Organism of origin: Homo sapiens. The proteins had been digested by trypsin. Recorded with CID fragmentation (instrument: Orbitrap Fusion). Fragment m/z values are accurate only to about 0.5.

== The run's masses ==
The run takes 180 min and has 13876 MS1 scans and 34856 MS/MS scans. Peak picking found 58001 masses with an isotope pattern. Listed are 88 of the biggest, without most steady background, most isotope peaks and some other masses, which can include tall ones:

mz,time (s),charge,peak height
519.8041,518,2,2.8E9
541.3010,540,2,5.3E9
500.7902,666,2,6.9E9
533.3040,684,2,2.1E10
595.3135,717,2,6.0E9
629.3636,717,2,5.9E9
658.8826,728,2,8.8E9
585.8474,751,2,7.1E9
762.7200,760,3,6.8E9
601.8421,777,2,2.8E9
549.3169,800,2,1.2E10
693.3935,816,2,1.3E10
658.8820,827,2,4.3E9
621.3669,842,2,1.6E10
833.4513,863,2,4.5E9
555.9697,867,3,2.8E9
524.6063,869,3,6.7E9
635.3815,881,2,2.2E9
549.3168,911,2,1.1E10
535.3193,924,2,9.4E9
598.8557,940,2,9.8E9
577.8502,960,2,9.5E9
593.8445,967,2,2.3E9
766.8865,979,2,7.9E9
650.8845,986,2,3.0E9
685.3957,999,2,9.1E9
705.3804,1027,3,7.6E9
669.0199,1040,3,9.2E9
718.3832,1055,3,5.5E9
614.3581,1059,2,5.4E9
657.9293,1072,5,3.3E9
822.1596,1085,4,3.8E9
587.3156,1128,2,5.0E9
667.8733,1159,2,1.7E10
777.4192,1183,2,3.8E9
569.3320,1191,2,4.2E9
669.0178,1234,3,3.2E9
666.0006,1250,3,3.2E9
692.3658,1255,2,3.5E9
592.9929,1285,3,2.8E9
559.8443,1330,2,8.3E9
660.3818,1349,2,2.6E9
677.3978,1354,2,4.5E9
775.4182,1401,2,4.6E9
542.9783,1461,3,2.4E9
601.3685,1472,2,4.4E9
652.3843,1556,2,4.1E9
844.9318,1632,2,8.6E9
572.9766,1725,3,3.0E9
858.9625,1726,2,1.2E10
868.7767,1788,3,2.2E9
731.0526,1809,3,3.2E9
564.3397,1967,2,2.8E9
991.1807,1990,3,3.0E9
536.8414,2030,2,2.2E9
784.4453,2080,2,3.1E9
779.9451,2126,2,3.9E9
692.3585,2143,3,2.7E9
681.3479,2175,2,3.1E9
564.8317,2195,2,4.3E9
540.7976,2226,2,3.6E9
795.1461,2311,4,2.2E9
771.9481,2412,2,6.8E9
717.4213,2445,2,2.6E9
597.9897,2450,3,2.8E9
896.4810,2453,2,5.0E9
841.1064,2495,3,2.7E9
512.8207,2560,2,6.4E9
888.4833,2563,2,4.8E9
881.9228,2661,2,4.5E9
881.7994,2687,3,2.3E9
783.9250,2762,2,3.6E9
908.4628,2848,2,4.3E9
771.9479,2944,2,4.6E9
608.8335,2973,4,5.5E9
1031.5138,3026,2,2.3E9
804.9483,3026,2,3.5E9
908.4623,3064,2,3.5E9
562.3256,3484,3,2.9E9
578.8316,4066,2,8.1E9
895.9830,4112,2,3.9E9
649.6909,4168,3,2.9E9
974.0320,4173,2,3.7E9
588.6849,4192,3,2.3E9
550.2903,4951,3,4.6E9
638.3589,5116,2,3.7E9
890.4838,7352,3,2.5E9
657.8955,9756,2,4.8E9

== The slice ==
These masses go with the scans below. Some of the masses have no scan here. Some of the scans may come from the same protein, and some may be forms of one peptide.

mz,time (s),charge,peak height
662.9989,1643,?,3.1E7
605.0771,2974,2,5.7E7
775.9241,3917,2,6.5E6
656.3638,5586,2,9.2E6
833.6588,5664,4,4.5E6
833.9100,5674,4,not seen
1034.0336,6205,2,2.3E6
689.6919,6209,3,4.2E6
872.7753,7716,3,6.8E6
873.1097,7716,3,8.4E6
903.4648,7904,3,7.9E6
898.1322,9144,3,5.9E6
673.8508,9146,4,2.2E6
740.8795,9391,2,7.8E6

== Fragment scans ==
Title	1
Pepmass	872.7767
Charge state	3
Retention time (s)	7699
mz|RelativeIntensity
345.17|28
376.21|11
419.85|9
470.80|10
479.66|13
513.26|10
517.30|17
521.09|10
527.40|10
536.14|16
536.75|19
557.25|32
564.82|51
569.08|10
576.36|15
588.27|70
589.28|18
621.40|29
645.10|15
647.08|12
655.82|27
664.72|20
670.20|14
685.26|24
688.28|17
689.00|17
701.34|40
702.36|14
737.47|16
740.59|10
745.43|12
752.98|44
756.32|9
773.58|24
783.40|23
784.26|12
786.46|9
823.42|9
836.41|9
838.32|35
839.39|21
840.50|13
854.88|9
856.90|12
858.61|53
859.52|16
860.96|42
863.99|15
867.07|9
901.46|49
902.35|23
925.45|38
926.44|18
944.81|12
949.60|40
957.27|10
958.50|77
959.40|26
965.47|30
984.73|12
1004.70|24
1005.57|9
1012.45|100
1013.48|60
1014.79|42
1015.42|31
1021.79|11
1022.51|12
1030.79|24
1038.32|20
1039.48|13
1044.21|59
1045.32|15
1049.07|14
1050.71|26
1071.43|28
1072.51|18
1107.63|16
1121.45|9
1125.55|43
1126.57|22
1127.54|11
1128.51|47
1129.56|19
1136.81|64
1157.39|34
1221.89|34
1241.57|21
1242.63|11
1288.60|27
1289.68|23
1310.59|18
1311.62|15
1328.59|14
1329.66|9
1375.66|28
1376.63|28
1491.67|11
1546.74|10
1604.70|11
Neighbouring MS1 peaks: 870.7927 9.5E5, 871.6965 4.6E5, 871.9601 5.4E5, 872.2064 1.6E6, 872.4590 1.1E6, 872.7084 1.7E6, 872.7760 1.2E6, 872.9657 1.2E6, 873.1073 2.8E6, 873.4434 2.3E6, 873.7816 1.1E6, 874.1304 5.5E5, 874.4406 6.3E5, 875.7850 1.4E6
Fragment matches:
b1+ 345.17
y7++ 419.85
y4+ 517.30
b3+ 557.25
y5+ 588.27
y5+ 13C 589.28
y11++ 645.10
b11-H2O++ 655.82
b11++ 664.72
b4+ 685.26
y12++ 688.28
y6+ 701.34
y6+ 13C 702.36
b12-H2O++ 737.47
y14++ 773.58
b5+ 786.46
y7+ 838.32
y7+ 13C 839.39
y16++ 858.61
prec-H2O+++ 867.07
b6+ 901.46
b6+ 13C 902.35
y8+ 925.45
y8+ 13C 926.44
b16-H2O++ 949.60
b16++ or b7+ 958.50
y9+ 1012.45
y9+ 13C 1013.48
b17++ 1014.79
y19++ 1030.79
b18++ 1050.71
b8+ 1071.43
b8+ 13C 1072.51
b19++ or y10-H2O+ 1107.63
y10+ 1125.55
y10+ 13C 1126.57
b9+ 1128.51
b9+ 13C 1129.56
y21++ 1136.81
b20++ 1157.39
b21++ 1221.89
b10+ 1241.57
b10+ 13C 1242.63
y11+ 1288.60
y11+ 13C 1289.68
b11-H2O+ 1310.59
b11-H2O+ 13C 1311.62
b11+ 1328.59
b11+ 13C 1329.66
y12+ 1375.66
y12+ 13C 1376.63
b12+ 1491.67
b13+ 1604.70
Top hit: [TMT6plex]-DPDQTDGLGLSYLSSHIANVER
Assignment confidence: 99%

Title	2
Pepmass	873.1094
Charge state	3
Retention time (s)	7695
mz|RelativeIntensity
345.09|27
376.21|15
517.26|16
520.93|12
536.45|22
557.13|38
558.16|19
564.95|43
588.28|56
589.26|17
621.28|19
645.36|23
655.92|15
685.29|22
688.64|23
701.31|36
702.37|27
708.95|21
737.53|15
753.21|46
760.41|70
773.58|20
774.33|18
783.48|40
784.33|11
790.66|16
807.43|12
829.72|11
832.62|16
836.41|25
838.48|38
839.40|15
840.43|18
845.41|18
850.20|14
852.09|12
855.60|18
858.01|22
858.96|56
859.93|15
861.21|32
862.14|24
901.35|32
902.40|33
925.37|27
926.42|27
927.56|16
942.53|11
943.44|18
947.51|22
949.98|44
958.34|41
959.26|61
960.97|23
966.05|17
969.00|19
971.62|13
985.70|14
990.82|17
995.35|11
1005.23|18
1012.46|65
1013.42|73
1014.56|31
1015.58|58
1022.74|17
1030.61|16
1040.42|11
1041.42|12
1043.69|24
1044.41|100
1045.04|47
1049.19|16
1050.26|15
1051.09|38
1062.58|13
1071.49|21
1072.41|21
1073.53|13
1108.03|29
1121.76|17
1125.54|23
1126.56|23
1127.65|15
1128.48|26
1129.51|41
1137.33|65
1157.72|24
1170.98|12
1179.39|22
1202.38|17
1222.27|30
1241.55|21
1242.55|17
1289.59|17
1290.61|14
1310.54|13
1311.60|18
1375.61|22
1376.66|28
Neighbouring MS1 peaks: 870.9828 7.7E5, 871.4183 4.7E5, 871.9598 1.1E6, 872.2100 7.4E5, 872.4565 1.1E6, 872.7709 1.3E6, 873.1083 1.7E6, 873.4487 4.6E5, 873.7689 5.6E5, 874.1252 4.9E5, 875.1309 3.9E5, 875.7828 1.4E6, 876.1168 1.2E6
Fragment matches: no assignments
Top hit: unassigned

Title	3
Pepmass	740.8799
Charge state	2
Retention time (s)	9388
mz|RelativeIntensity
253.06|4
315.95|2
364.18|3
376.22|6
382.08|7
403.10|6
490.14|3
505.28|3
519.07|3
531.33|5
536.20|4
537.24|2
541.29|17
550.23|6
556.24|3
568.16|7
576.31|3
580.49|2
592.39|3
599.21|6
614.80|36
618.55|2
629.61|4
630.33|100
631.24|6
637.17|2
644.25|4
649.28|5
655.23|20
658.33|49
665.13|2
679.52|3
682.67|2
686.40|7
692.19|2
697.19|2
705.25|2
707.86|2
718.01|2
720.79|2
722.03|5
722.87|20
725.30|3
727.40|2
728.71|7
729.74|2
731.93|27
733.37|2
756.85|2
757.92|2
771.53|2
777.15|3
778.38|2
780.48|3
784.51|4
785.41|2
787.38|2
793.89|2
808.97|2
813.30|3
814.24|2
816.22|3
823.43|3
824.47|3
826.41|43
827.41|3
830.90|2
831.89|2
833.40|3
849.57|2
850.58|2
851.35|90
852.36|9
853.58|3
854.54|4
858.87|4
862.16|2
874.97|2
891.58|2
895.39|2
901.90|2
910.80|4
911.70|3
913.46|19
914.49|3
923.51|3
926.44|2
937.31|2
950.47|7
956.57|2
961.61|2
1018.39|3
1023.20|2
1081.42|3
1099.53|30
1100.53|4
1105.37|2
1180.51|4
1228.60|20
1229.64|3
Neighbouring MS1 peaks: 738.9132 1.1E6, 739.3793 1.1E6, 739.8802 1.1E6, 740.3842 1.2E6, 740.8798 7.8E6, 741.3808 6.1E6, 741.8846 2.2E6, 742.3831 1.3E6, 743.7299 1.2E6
Fragment matches:
y2+ 253.06
y3+ 382.08
b3+ 531.33
y4-H2O+ 550.23
y4+ 568.16
b4+ 630.33
b4+ 13C 631.24
y5-H2O+ 637.17
y5+ 655.23
b5+ 727.40
prec-H2O++ 731.93
b6+ 826.41
b6+ 13C 827.41
y7-H2O+ 833.40
y7+ 851.35
y7+ 13C 852.36
b7-H2O+ 895.39
b7+ 913.46
b7+ 13C 914.49
y8+ 950.47
b8+ 1099.53
b8+ 13C 1100.53
y10+ 1180.51
b9+ 1228.60
b9+ 13C 1229.64
Top hit: [TMT6plex]-ATEVPVSWESF
Assignment confidence: 99%

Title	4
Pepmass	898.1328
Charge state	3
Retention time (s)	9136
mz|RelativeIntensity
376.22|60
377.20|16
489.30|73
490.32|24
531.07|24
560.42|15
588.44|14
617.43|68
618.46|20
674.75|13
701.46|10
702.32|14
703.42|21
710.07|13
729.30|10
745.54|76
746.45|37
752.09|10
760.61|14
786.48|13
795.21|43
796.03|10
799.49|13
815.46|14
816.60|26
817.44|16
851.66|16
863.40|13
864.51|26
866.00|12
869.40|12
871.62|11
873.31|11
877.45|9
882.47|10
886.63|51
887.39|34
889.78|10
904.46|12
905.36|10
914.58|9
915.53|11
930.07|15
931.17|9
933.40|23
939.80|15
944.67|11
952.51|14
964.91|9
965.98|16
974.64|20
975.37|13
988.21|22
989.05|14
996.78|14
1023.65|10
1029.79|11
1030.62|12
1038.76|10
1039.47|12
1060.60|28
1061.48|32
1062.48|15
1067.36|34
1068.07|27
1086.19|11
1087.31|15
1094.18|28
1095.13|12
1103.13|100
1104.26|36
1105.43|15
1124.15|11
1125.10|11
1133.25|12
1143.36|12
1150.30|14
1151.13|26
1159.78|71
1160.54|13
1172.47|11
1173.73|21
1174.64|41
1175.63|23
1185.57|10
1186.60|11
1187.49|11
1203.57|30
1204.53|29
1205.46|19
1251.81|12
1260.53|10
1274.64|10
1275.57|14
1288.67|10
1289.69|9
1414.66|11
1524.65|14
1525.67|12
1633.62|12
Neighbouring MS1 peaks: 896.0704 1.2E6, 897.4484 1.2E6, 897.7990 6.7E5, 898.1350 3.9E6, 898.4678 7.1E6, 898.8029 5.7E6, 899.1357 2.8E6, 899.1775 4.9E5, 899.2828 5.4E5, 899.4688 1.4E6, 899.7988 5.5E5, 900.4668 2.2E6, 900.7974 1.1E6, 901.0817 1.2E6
Fragment matches:
y1+ 376.22
y1+ 13C 377.20
y2+ 489.30
y2+ 13C 490.32
y3+ 560.42
y4+ 617.43
y4+ 13C 618.46
y5+ or y12++ 745.54
y13++ 795.21
y6-NH3+ 799.49
y14++ 851.66
b10+ 904.46
b19-H2O++ 930.07
y16++ 944.67
b20++ 974.64
y17++ 988.21
y8+ 1060.60
b22++ 1067.36
y9+ 1174.64
y9+ 13C 1175.63
b13-H2O+ 1185.57
b13+ 1203.57
b14+ 1274.64
Top hit: VSNGAGTMSVSLVADENPFAQGALK[TMT6plex]
Assignment confidence: 99%

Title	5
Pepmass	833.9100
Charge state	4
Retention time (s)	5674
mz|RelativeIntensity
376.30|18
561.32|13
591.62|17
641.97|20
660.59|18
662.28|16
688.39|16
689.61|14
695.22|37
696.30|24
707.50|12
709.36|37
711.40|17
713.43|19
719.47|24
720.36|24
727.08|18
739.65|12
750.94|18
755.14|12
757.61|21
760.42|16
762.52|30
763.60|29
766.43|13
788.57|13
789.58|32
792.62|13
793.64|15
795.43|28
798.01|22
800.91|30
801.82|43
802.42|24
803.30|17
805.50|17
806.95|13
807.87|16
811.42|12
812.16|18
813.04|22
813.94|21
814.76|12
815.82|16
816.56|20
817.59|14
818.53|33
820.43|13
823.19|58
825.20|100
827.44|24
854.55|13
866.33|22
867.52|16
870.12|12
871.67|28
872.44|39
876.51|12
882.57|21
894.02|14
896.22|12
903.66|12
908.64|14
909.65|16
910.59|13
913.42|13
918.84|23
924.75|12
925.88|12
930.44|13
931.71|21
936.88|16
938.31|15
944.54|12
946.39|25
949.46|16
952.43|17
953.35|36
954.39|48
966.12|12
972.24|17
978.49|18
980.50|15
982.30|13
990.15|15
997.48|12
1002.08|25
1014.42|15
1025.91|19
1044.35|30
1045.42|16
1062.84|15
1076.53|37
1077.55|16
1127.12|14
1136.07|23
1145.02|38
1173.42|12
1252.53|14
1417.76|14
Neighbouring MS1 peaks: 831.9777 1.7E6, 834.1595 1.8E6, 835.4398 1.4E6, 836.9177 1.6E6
Fragment matches:
y1+ 376.30
y3+ 561.32
b10++ 641.97
y4+ 662.28
b4+ 688.39
y11++ 695.22
y5+ 719.47
b15++ 872.44
y15++ 896.22
y16++ or b7+ 931.71
y7+ 949.46
b17++ 972.24
b8+ 1044.35
b8+ 13C 1045.42
y10+ 1252.53
Top hit: [TMT6plex]-VPFDAATLHTSTAMAAQHGMDDDGTGQK[TMT6plex] picked at isotope +1
Assignment confidence: 55%
Not ruled out: [TMT6plex]-VPFDAATLHTSTAMAAQ[Deamidated]HGMDDDGTGQK[TMT6plex] (30%); other (15%)
A deamidated peptide is hard to tell from a heavier isotope of the unmodified one.

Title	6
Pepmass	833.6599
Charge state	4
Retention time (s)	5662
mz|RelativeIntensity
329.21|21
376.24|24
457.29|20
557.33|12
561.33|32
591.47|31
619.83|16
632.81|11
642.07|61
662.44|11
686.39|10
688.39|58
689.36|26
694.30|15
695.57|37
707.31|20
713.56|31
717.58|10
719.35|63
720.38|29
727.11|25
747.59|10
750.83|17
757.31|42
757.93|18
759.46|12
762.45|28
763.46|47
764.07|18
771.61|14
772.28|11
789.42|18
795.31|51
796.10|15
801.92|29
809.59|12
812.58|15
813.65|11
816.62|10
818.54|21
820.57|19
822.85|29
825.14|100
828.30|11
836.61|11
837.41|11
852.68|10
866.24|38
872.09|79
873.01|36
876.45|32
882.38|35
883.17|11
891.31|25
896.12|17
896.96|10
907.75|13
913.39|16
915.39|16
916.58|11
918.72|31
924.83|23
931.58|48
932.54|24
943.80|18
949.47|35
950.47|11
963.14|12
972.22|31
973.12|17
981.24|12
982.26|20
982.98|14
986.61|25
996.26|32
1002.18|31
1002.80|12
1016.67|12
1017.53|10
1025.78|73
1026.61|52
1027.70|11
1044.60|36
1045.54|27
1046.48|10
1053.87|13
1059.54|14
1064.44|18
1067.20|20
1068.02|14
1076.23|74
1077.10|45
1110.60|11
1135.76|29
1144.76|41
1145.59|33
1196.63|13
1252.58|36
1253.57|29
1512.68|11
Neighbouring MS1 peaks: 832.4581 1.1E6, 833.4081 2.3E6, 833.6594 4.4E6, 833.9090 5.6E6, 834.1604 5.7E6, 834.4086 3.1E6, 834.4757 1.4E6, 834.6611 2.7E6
Fragment matches:
b1+ 329.21
y1+ 376.24
y3+ 561.33
b9++ 591.47
b10++ 642.07
y4+ 662.44
b4+ 688.39
b4+ 13C 689.36
y11++ 695.57
y5+ 719.35
y5+ 13C 720.38
b5+ 759.46
y20+++ 763.46
b13++ 771.61
y24+++ 882.38
y15++ 896.12
y16++ or b7+ 931.58
y7+ 949.47
y7+ 13C 950.47
b17-H2O++ 963.14
b17++ 972.22
y17++ 982.26
y27+++ 1002.18
y18++ 1025.78
b8+ 1044.60
b8+ 13C 1045.54
y8+ 1064.44
y19++ 1076.23
y20++ 1144.76
y10+ 1252.58
y10+ 13C 1253.57
Top hit: [TMT6plex]-VPFDAATLHTSTAMAAQHGMDDDGTGQK[TMT6plex]
Assignment confidence: 99%

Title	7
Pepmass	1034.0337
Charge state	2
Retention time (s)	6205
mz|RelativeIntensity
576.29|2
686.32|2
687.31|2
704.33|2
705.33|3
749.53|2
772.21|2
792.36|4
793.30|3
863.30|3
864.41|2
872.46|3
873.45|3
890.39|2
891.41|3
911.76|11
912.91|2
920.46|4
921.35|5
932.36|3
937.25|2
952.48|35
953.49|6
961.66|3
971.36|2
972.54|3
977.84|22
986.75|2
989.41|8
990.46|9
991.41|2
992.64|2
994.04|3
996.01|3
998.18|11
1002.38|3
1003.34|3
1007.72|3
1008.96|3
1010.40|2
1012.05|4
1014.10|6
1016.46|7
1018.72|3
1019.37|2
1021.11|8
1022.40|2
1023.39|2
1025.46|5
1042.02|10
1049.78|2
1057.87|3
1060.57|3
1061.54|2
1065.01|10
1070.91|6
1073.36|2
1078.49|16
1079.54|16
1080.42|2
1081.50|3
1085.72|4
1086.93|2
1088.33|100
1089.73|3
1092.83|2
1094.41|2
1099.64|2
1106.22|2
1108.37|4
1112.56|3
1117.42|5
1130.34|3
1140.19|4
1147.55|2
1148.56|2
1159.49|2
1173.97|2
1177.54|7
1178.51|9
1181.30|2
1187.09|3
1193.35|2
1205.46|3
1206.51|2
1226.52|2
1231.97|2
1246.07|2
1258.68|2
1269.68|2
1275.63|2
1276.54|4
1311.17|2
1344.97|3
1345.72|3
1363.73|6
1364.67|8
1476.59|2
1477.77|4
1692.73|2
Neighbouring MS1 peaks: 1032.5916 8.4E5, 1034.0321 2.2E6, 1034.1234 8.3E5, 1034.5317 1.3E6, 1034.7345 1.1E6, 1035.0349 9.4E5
Fragment matches:
y3+ 576.29
b7-H2O+ 686.32
y4+ 705.33
y5+ 792.36
y5+ 13C 793.30
y6+ 863.30
y6+ 13C 864.41
b8-H2O+ 872.46
b8+ 890.39
y15++ 891.41
y7+ 920.46
b9-H2O+ 971.36
b9+ 989.41
y9-H2O+ 1060.57
y9+ 1078.49
b11+ 1147.55
y10+ 1177.54
b13+ 1275.63
y11-H2O+ 1345.72
y11+ 1363.73
y14-H2O+ 1692.73
Top hit: TPSAAYLWVGTGASEAEK[TMT6plex]
Assignment confidence: 99%

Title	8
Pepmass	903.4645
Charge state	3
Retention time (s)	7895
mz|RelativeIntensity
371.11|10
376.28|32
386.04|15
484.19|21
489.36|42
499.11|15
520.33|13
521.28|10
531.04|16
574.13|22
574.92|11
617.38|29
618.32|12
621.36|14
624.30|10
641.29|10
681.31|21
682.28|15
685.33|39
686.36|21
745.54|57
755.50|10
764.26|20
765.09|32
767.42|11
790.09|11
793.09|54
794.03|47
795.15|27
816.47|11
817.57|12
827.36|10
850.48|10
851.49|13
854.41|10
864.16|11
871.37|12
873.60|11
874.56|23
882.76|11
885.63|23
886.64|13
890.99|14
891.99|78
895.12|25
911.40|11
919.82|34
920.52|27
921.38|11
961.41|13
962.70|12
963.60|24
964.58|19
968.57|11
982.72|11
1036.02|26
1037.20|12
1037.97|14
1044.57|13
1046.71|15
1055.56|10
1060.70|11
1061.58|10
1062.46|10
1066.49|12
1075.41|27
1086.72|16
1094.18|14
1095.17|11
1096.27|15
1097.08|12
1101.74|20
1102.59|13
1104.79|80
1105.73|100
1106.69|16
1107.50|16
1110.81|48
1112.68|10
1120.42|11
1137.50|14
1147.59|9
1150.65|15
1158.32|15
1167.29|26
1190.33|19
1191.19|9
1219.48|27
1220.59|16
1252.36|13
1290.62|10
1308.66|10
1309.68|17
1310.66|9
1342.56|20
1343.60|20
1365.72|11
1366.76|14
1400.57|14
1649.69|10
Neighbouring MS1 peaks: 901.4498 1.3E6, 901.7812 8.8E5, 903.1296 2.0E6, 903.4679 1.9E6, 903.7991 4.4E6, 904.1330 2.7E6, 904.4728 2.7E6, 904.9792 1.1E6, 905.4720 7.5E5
Against scan 4, the neutral mass is about 16.00 Da heavier. Recurring here: scan 4's y1+, y2+, y4+, y8+ and y14++. Moved by the same mass, divided by the ion's charge: that scan's b14+ to 1290.62, b20++ to 982.72.
Fragment matches:
y1+ 376.28
y2+ 489.36
y4+ 617.38
y4+ 13C 618.32
y5+ or y12++ 745.54
y6+ 816.47
y14++ 851.49
b18++ 873.60
y15++ 895.12
y7+ 963.60
y7+ 13C 964.58
b20++ 982.72
b21++ 1046.71
y8+ 1060.70
b23++ 1110.81
b24++ or y21-H2O++ 1167.29
b14+ 1290.62
Top hit: VSNGAGTM[Oxidation]SVSLVADENPFAQGALK[TMT6plex]
Assignment confidence: 99%

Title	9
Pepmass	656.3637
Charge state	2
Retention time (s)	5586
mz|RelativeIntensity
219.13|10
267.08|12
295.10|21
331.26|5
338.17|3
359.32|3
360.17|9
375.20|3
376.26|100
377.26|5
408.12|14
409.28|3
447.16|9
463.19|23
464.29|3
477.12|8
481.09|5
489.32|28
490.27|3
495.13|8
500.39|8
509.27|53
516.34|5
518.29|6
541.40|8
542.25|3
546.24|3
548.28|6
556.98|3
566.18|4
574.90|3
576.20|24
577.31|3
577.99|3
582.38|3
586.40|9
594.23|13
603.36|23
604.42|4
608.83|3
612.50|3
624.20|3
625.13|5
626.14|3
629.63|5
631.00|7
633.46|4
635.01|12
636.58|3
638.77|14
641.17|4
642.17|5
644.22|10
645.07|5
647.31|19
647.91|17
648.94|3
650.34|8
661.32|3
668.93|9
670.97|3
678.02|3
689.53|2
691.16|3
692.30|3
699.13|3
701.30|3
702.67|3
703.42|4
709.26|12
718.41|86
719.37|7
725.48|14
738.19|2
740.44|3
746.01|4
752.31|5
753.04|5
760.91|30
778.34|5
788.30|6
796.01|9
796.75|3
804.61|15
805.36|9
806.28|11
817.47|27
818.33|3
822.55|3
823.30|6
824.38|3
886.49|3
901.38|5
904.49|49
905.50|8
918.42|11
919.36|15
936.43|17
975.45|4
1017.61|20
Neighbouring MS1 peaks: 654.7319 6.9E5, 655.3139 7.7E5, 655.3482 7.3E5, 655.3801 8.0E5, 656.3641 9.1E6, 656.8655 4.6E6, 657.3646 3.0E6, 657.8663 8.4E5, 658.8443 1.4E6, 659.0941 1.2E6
Fragment matches:
a2+ 267.08
b2+ 295.10
y1+ 376.26
y1+ 13C 377.26
b3+ 408.12
b4-H2O+ 477.12
y2+ 489.32
y2+ 13C 490.27
b4+ 495.13
y7++ 509.27
b5-H2O+ 576.20
b5-H2O+ 13C 577.31
y3-NH3+ 586.40
b5+ 594.23
y3+ 603.36
y3+ 13C 604.42
prec-H2O++ 647.31
b6+ 709.26
y4+ 718.41
y4+ 13C 719.37
b7-H2O+ 805.36
b7-NH3+ 806.28
y5+ 817.47
y5+ 13C 818.33
b7+ 823.30
b7+ 13C 824.38
y6-H2O+ 886.49
y6+ 904.49
y6+ 13C 905.50
b8-H2O+ 918.42
b8-NH3+ 919.36
b8+ 936.43
y7+ 1017.61
Top hit: YMLSVDNLK[TMT6plex]
Assignment confidence: 99%

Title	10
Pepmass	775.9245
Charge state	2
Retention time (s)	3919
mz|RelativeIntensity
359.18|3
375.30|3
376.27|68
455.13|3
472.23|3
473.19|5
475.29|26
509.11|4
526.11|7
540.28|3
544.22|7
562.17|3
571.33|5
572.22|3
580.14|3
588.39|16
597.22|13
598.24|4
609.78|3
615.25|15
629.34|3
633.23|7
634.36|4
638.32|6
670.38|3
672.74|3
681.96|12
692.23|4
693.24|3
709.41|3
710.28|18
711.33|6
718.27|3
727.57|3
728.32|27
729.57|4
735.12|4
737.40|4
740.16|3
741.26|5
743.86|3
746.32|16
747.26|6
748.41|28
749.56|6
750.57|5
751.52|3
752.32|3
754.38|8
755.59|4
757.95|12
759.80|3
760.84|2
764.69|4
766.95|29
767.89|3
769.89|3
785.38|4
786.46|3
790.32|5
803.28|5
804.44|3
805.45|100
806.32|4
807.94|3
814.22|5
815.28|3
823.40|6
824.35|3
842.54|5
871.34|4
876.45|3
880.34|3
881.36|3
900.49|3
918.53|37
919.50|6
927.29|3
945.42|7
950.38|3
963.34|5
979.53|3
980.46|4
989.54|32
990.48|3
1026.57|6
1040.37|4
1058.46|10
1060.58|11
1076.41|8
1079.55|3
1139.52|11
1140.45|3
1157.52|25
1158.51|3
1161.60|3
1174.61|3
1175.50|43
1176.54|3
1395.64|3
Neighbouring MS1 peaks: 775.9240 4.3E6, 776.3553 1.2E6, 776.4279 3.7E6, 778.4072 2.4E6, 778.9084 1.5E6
Fragment matches:
y1-NH3+ 359.18
y1+ 376.27
b6-H2O+ 473.19
y2+ 475.29
b7-H2O+ 544.22
b7+ 562.17
y3-NH3+ 571.33
y3+ 588.39
b8-H2O+ 615.25
b8+ 633.23
b8+ 13C 634.36
y12++ 681.96
b9-H2O+ 728.32
b9+ 746.32
b9+ 13C 747.26
y4+ 748.41
y4+ 13C 749.56
prec-H2O++ 766.95
b10-H2O+ 785.38
b10+ 803.28
b10+ 13C 804.44
y5+ 805.45
y5+ 13C 806.32
y6-H2O+ 900.49
y6+ 918.53
y6+ 13C 919.50
b11-H2O+ 945.42
b11+ 963.34
y7+ 989.54
y7+ 13C 990.48
b12-H2O+ 1058.46
y8+ 1060.58
b12+ 1076.41
b13-H2O+ 1157.52
b13-H2O+ 13C 1158.51
y9+ 1161.60
b13+ 1175.50
b13+ 13C 1176.54
Top hit: STSGGTAALGC[Carbamidomethyl]LVK[TMT6plex]
Assignment confidence: 99%

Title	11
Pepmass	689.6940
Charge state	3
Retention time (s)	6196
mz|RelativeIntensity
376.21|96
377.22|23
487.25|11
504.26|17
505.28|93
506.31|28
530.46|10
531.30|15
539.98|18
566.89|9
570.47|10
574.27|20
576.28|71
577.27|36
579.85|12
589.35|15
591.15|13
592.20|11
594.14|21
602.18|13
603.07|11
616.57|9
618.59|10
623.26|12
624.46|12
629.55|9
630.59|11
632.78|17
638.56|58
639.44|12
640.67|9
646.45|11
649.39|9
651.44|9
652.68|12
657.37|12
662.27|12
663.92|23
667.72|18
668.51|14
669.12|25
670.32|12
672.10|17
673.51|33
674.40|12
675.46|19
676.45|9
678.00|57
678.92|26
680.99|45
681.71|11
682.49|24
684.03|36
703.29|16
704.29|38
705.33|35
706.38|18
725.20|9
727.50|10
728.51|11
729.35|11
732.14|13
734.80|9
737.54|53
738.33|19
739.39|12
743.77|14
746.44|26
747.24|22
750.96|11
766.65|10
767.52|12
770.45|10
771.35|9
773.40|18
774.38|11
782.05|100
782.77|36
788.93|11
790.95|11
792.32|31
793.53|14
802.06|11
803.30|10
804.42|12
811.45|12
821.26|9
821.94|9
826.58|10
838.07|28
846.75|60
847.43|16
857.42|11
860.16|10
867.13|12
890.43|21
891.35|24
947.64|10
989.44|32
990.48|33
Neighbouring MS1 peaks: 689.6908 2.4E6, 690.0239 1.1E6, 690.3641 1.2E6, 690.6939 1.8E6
Same neutral mass as scan 7, in a different charge state and at about the same time. Recurring here: that scan's b8+, b9+, y3+, y4+ and y5+.
Fragment matches:
y1+ 376.21
y1+ 13C 377.22
y2+ 505.28
y2+ 13C 506.31
b11++ 574.27
y3+ 576.28
y3+ 13C 577.27
y10++ 589.35
b6+ 591.15
b13++ 638.56
y11++ 682.49
b7+ 704.29
y4+ 705.33
y4+ 13C 706.38
b15-H2O++ 737.54
b15++ 746.44
b16++ 782.05
y5+ 792.32
b17++ 846.75
b8+ 890.43
b9+ 989.44
Top hit: TPSAAYLWVGTGASEAEK[TMT6plex]
Assignment confidence: 99%

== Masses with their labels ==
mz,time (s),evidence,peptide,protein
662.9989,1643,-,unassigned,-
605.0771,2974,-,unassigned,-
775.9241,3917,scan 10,STSGGTAALGC[Carbamidomethyl]LVK[TMT6plex],Immunoglobulin gamma-1 heavy chain (P0DOX5) (or a close relative)
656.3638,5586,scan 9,YMLSVDNLK[TMT6plex],DNM1
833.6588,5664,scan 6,[TMT6plex]-VPFDAATLHTSTAMAAQHGMDDDGTGQK[TMT6plex],GSN
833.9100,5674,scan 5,[TMT6plex]-VPFDAATLHTSTAMAAQHGMDDDGTGQK[TMT6plex] picked at isotope +1 (uncertain),GSN
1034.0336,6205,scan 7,TPSAAYLWVGTGASEAEK[TMT6plex],GSN
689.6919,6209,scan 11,TPSAAYLWVGTGASEAEK[TMT6plex],GSN
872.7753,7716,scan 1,[TMT6plex]-DPDQTDGLGLSYLSSHIANVER,GSN
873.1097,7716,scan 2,unassigned,-
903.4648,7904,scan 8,VSNGAGTM[Oxidation]SVSLVADENPFAQGALK[TMT6plex],GSN
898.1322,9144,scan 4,VSNGAGTMSVSLVADENPFAQGALK[TMT6plex],GSN
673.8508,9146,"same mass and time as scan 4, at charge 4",VSNGAGTMSVSLVADENPFAQGALK[TMT6plex],GSN
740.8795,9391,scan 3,[TMT6plex]-ATEVPVSWESF,GSN

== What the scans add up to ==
- Scans 1, 3, 4, 5, 6, 7, 8 and 11: 5 peptides of Gelsolin (GSN, P06396). These scans cover residues 200-210, 303-327, 398-447 and 598-615 of its 782 residues.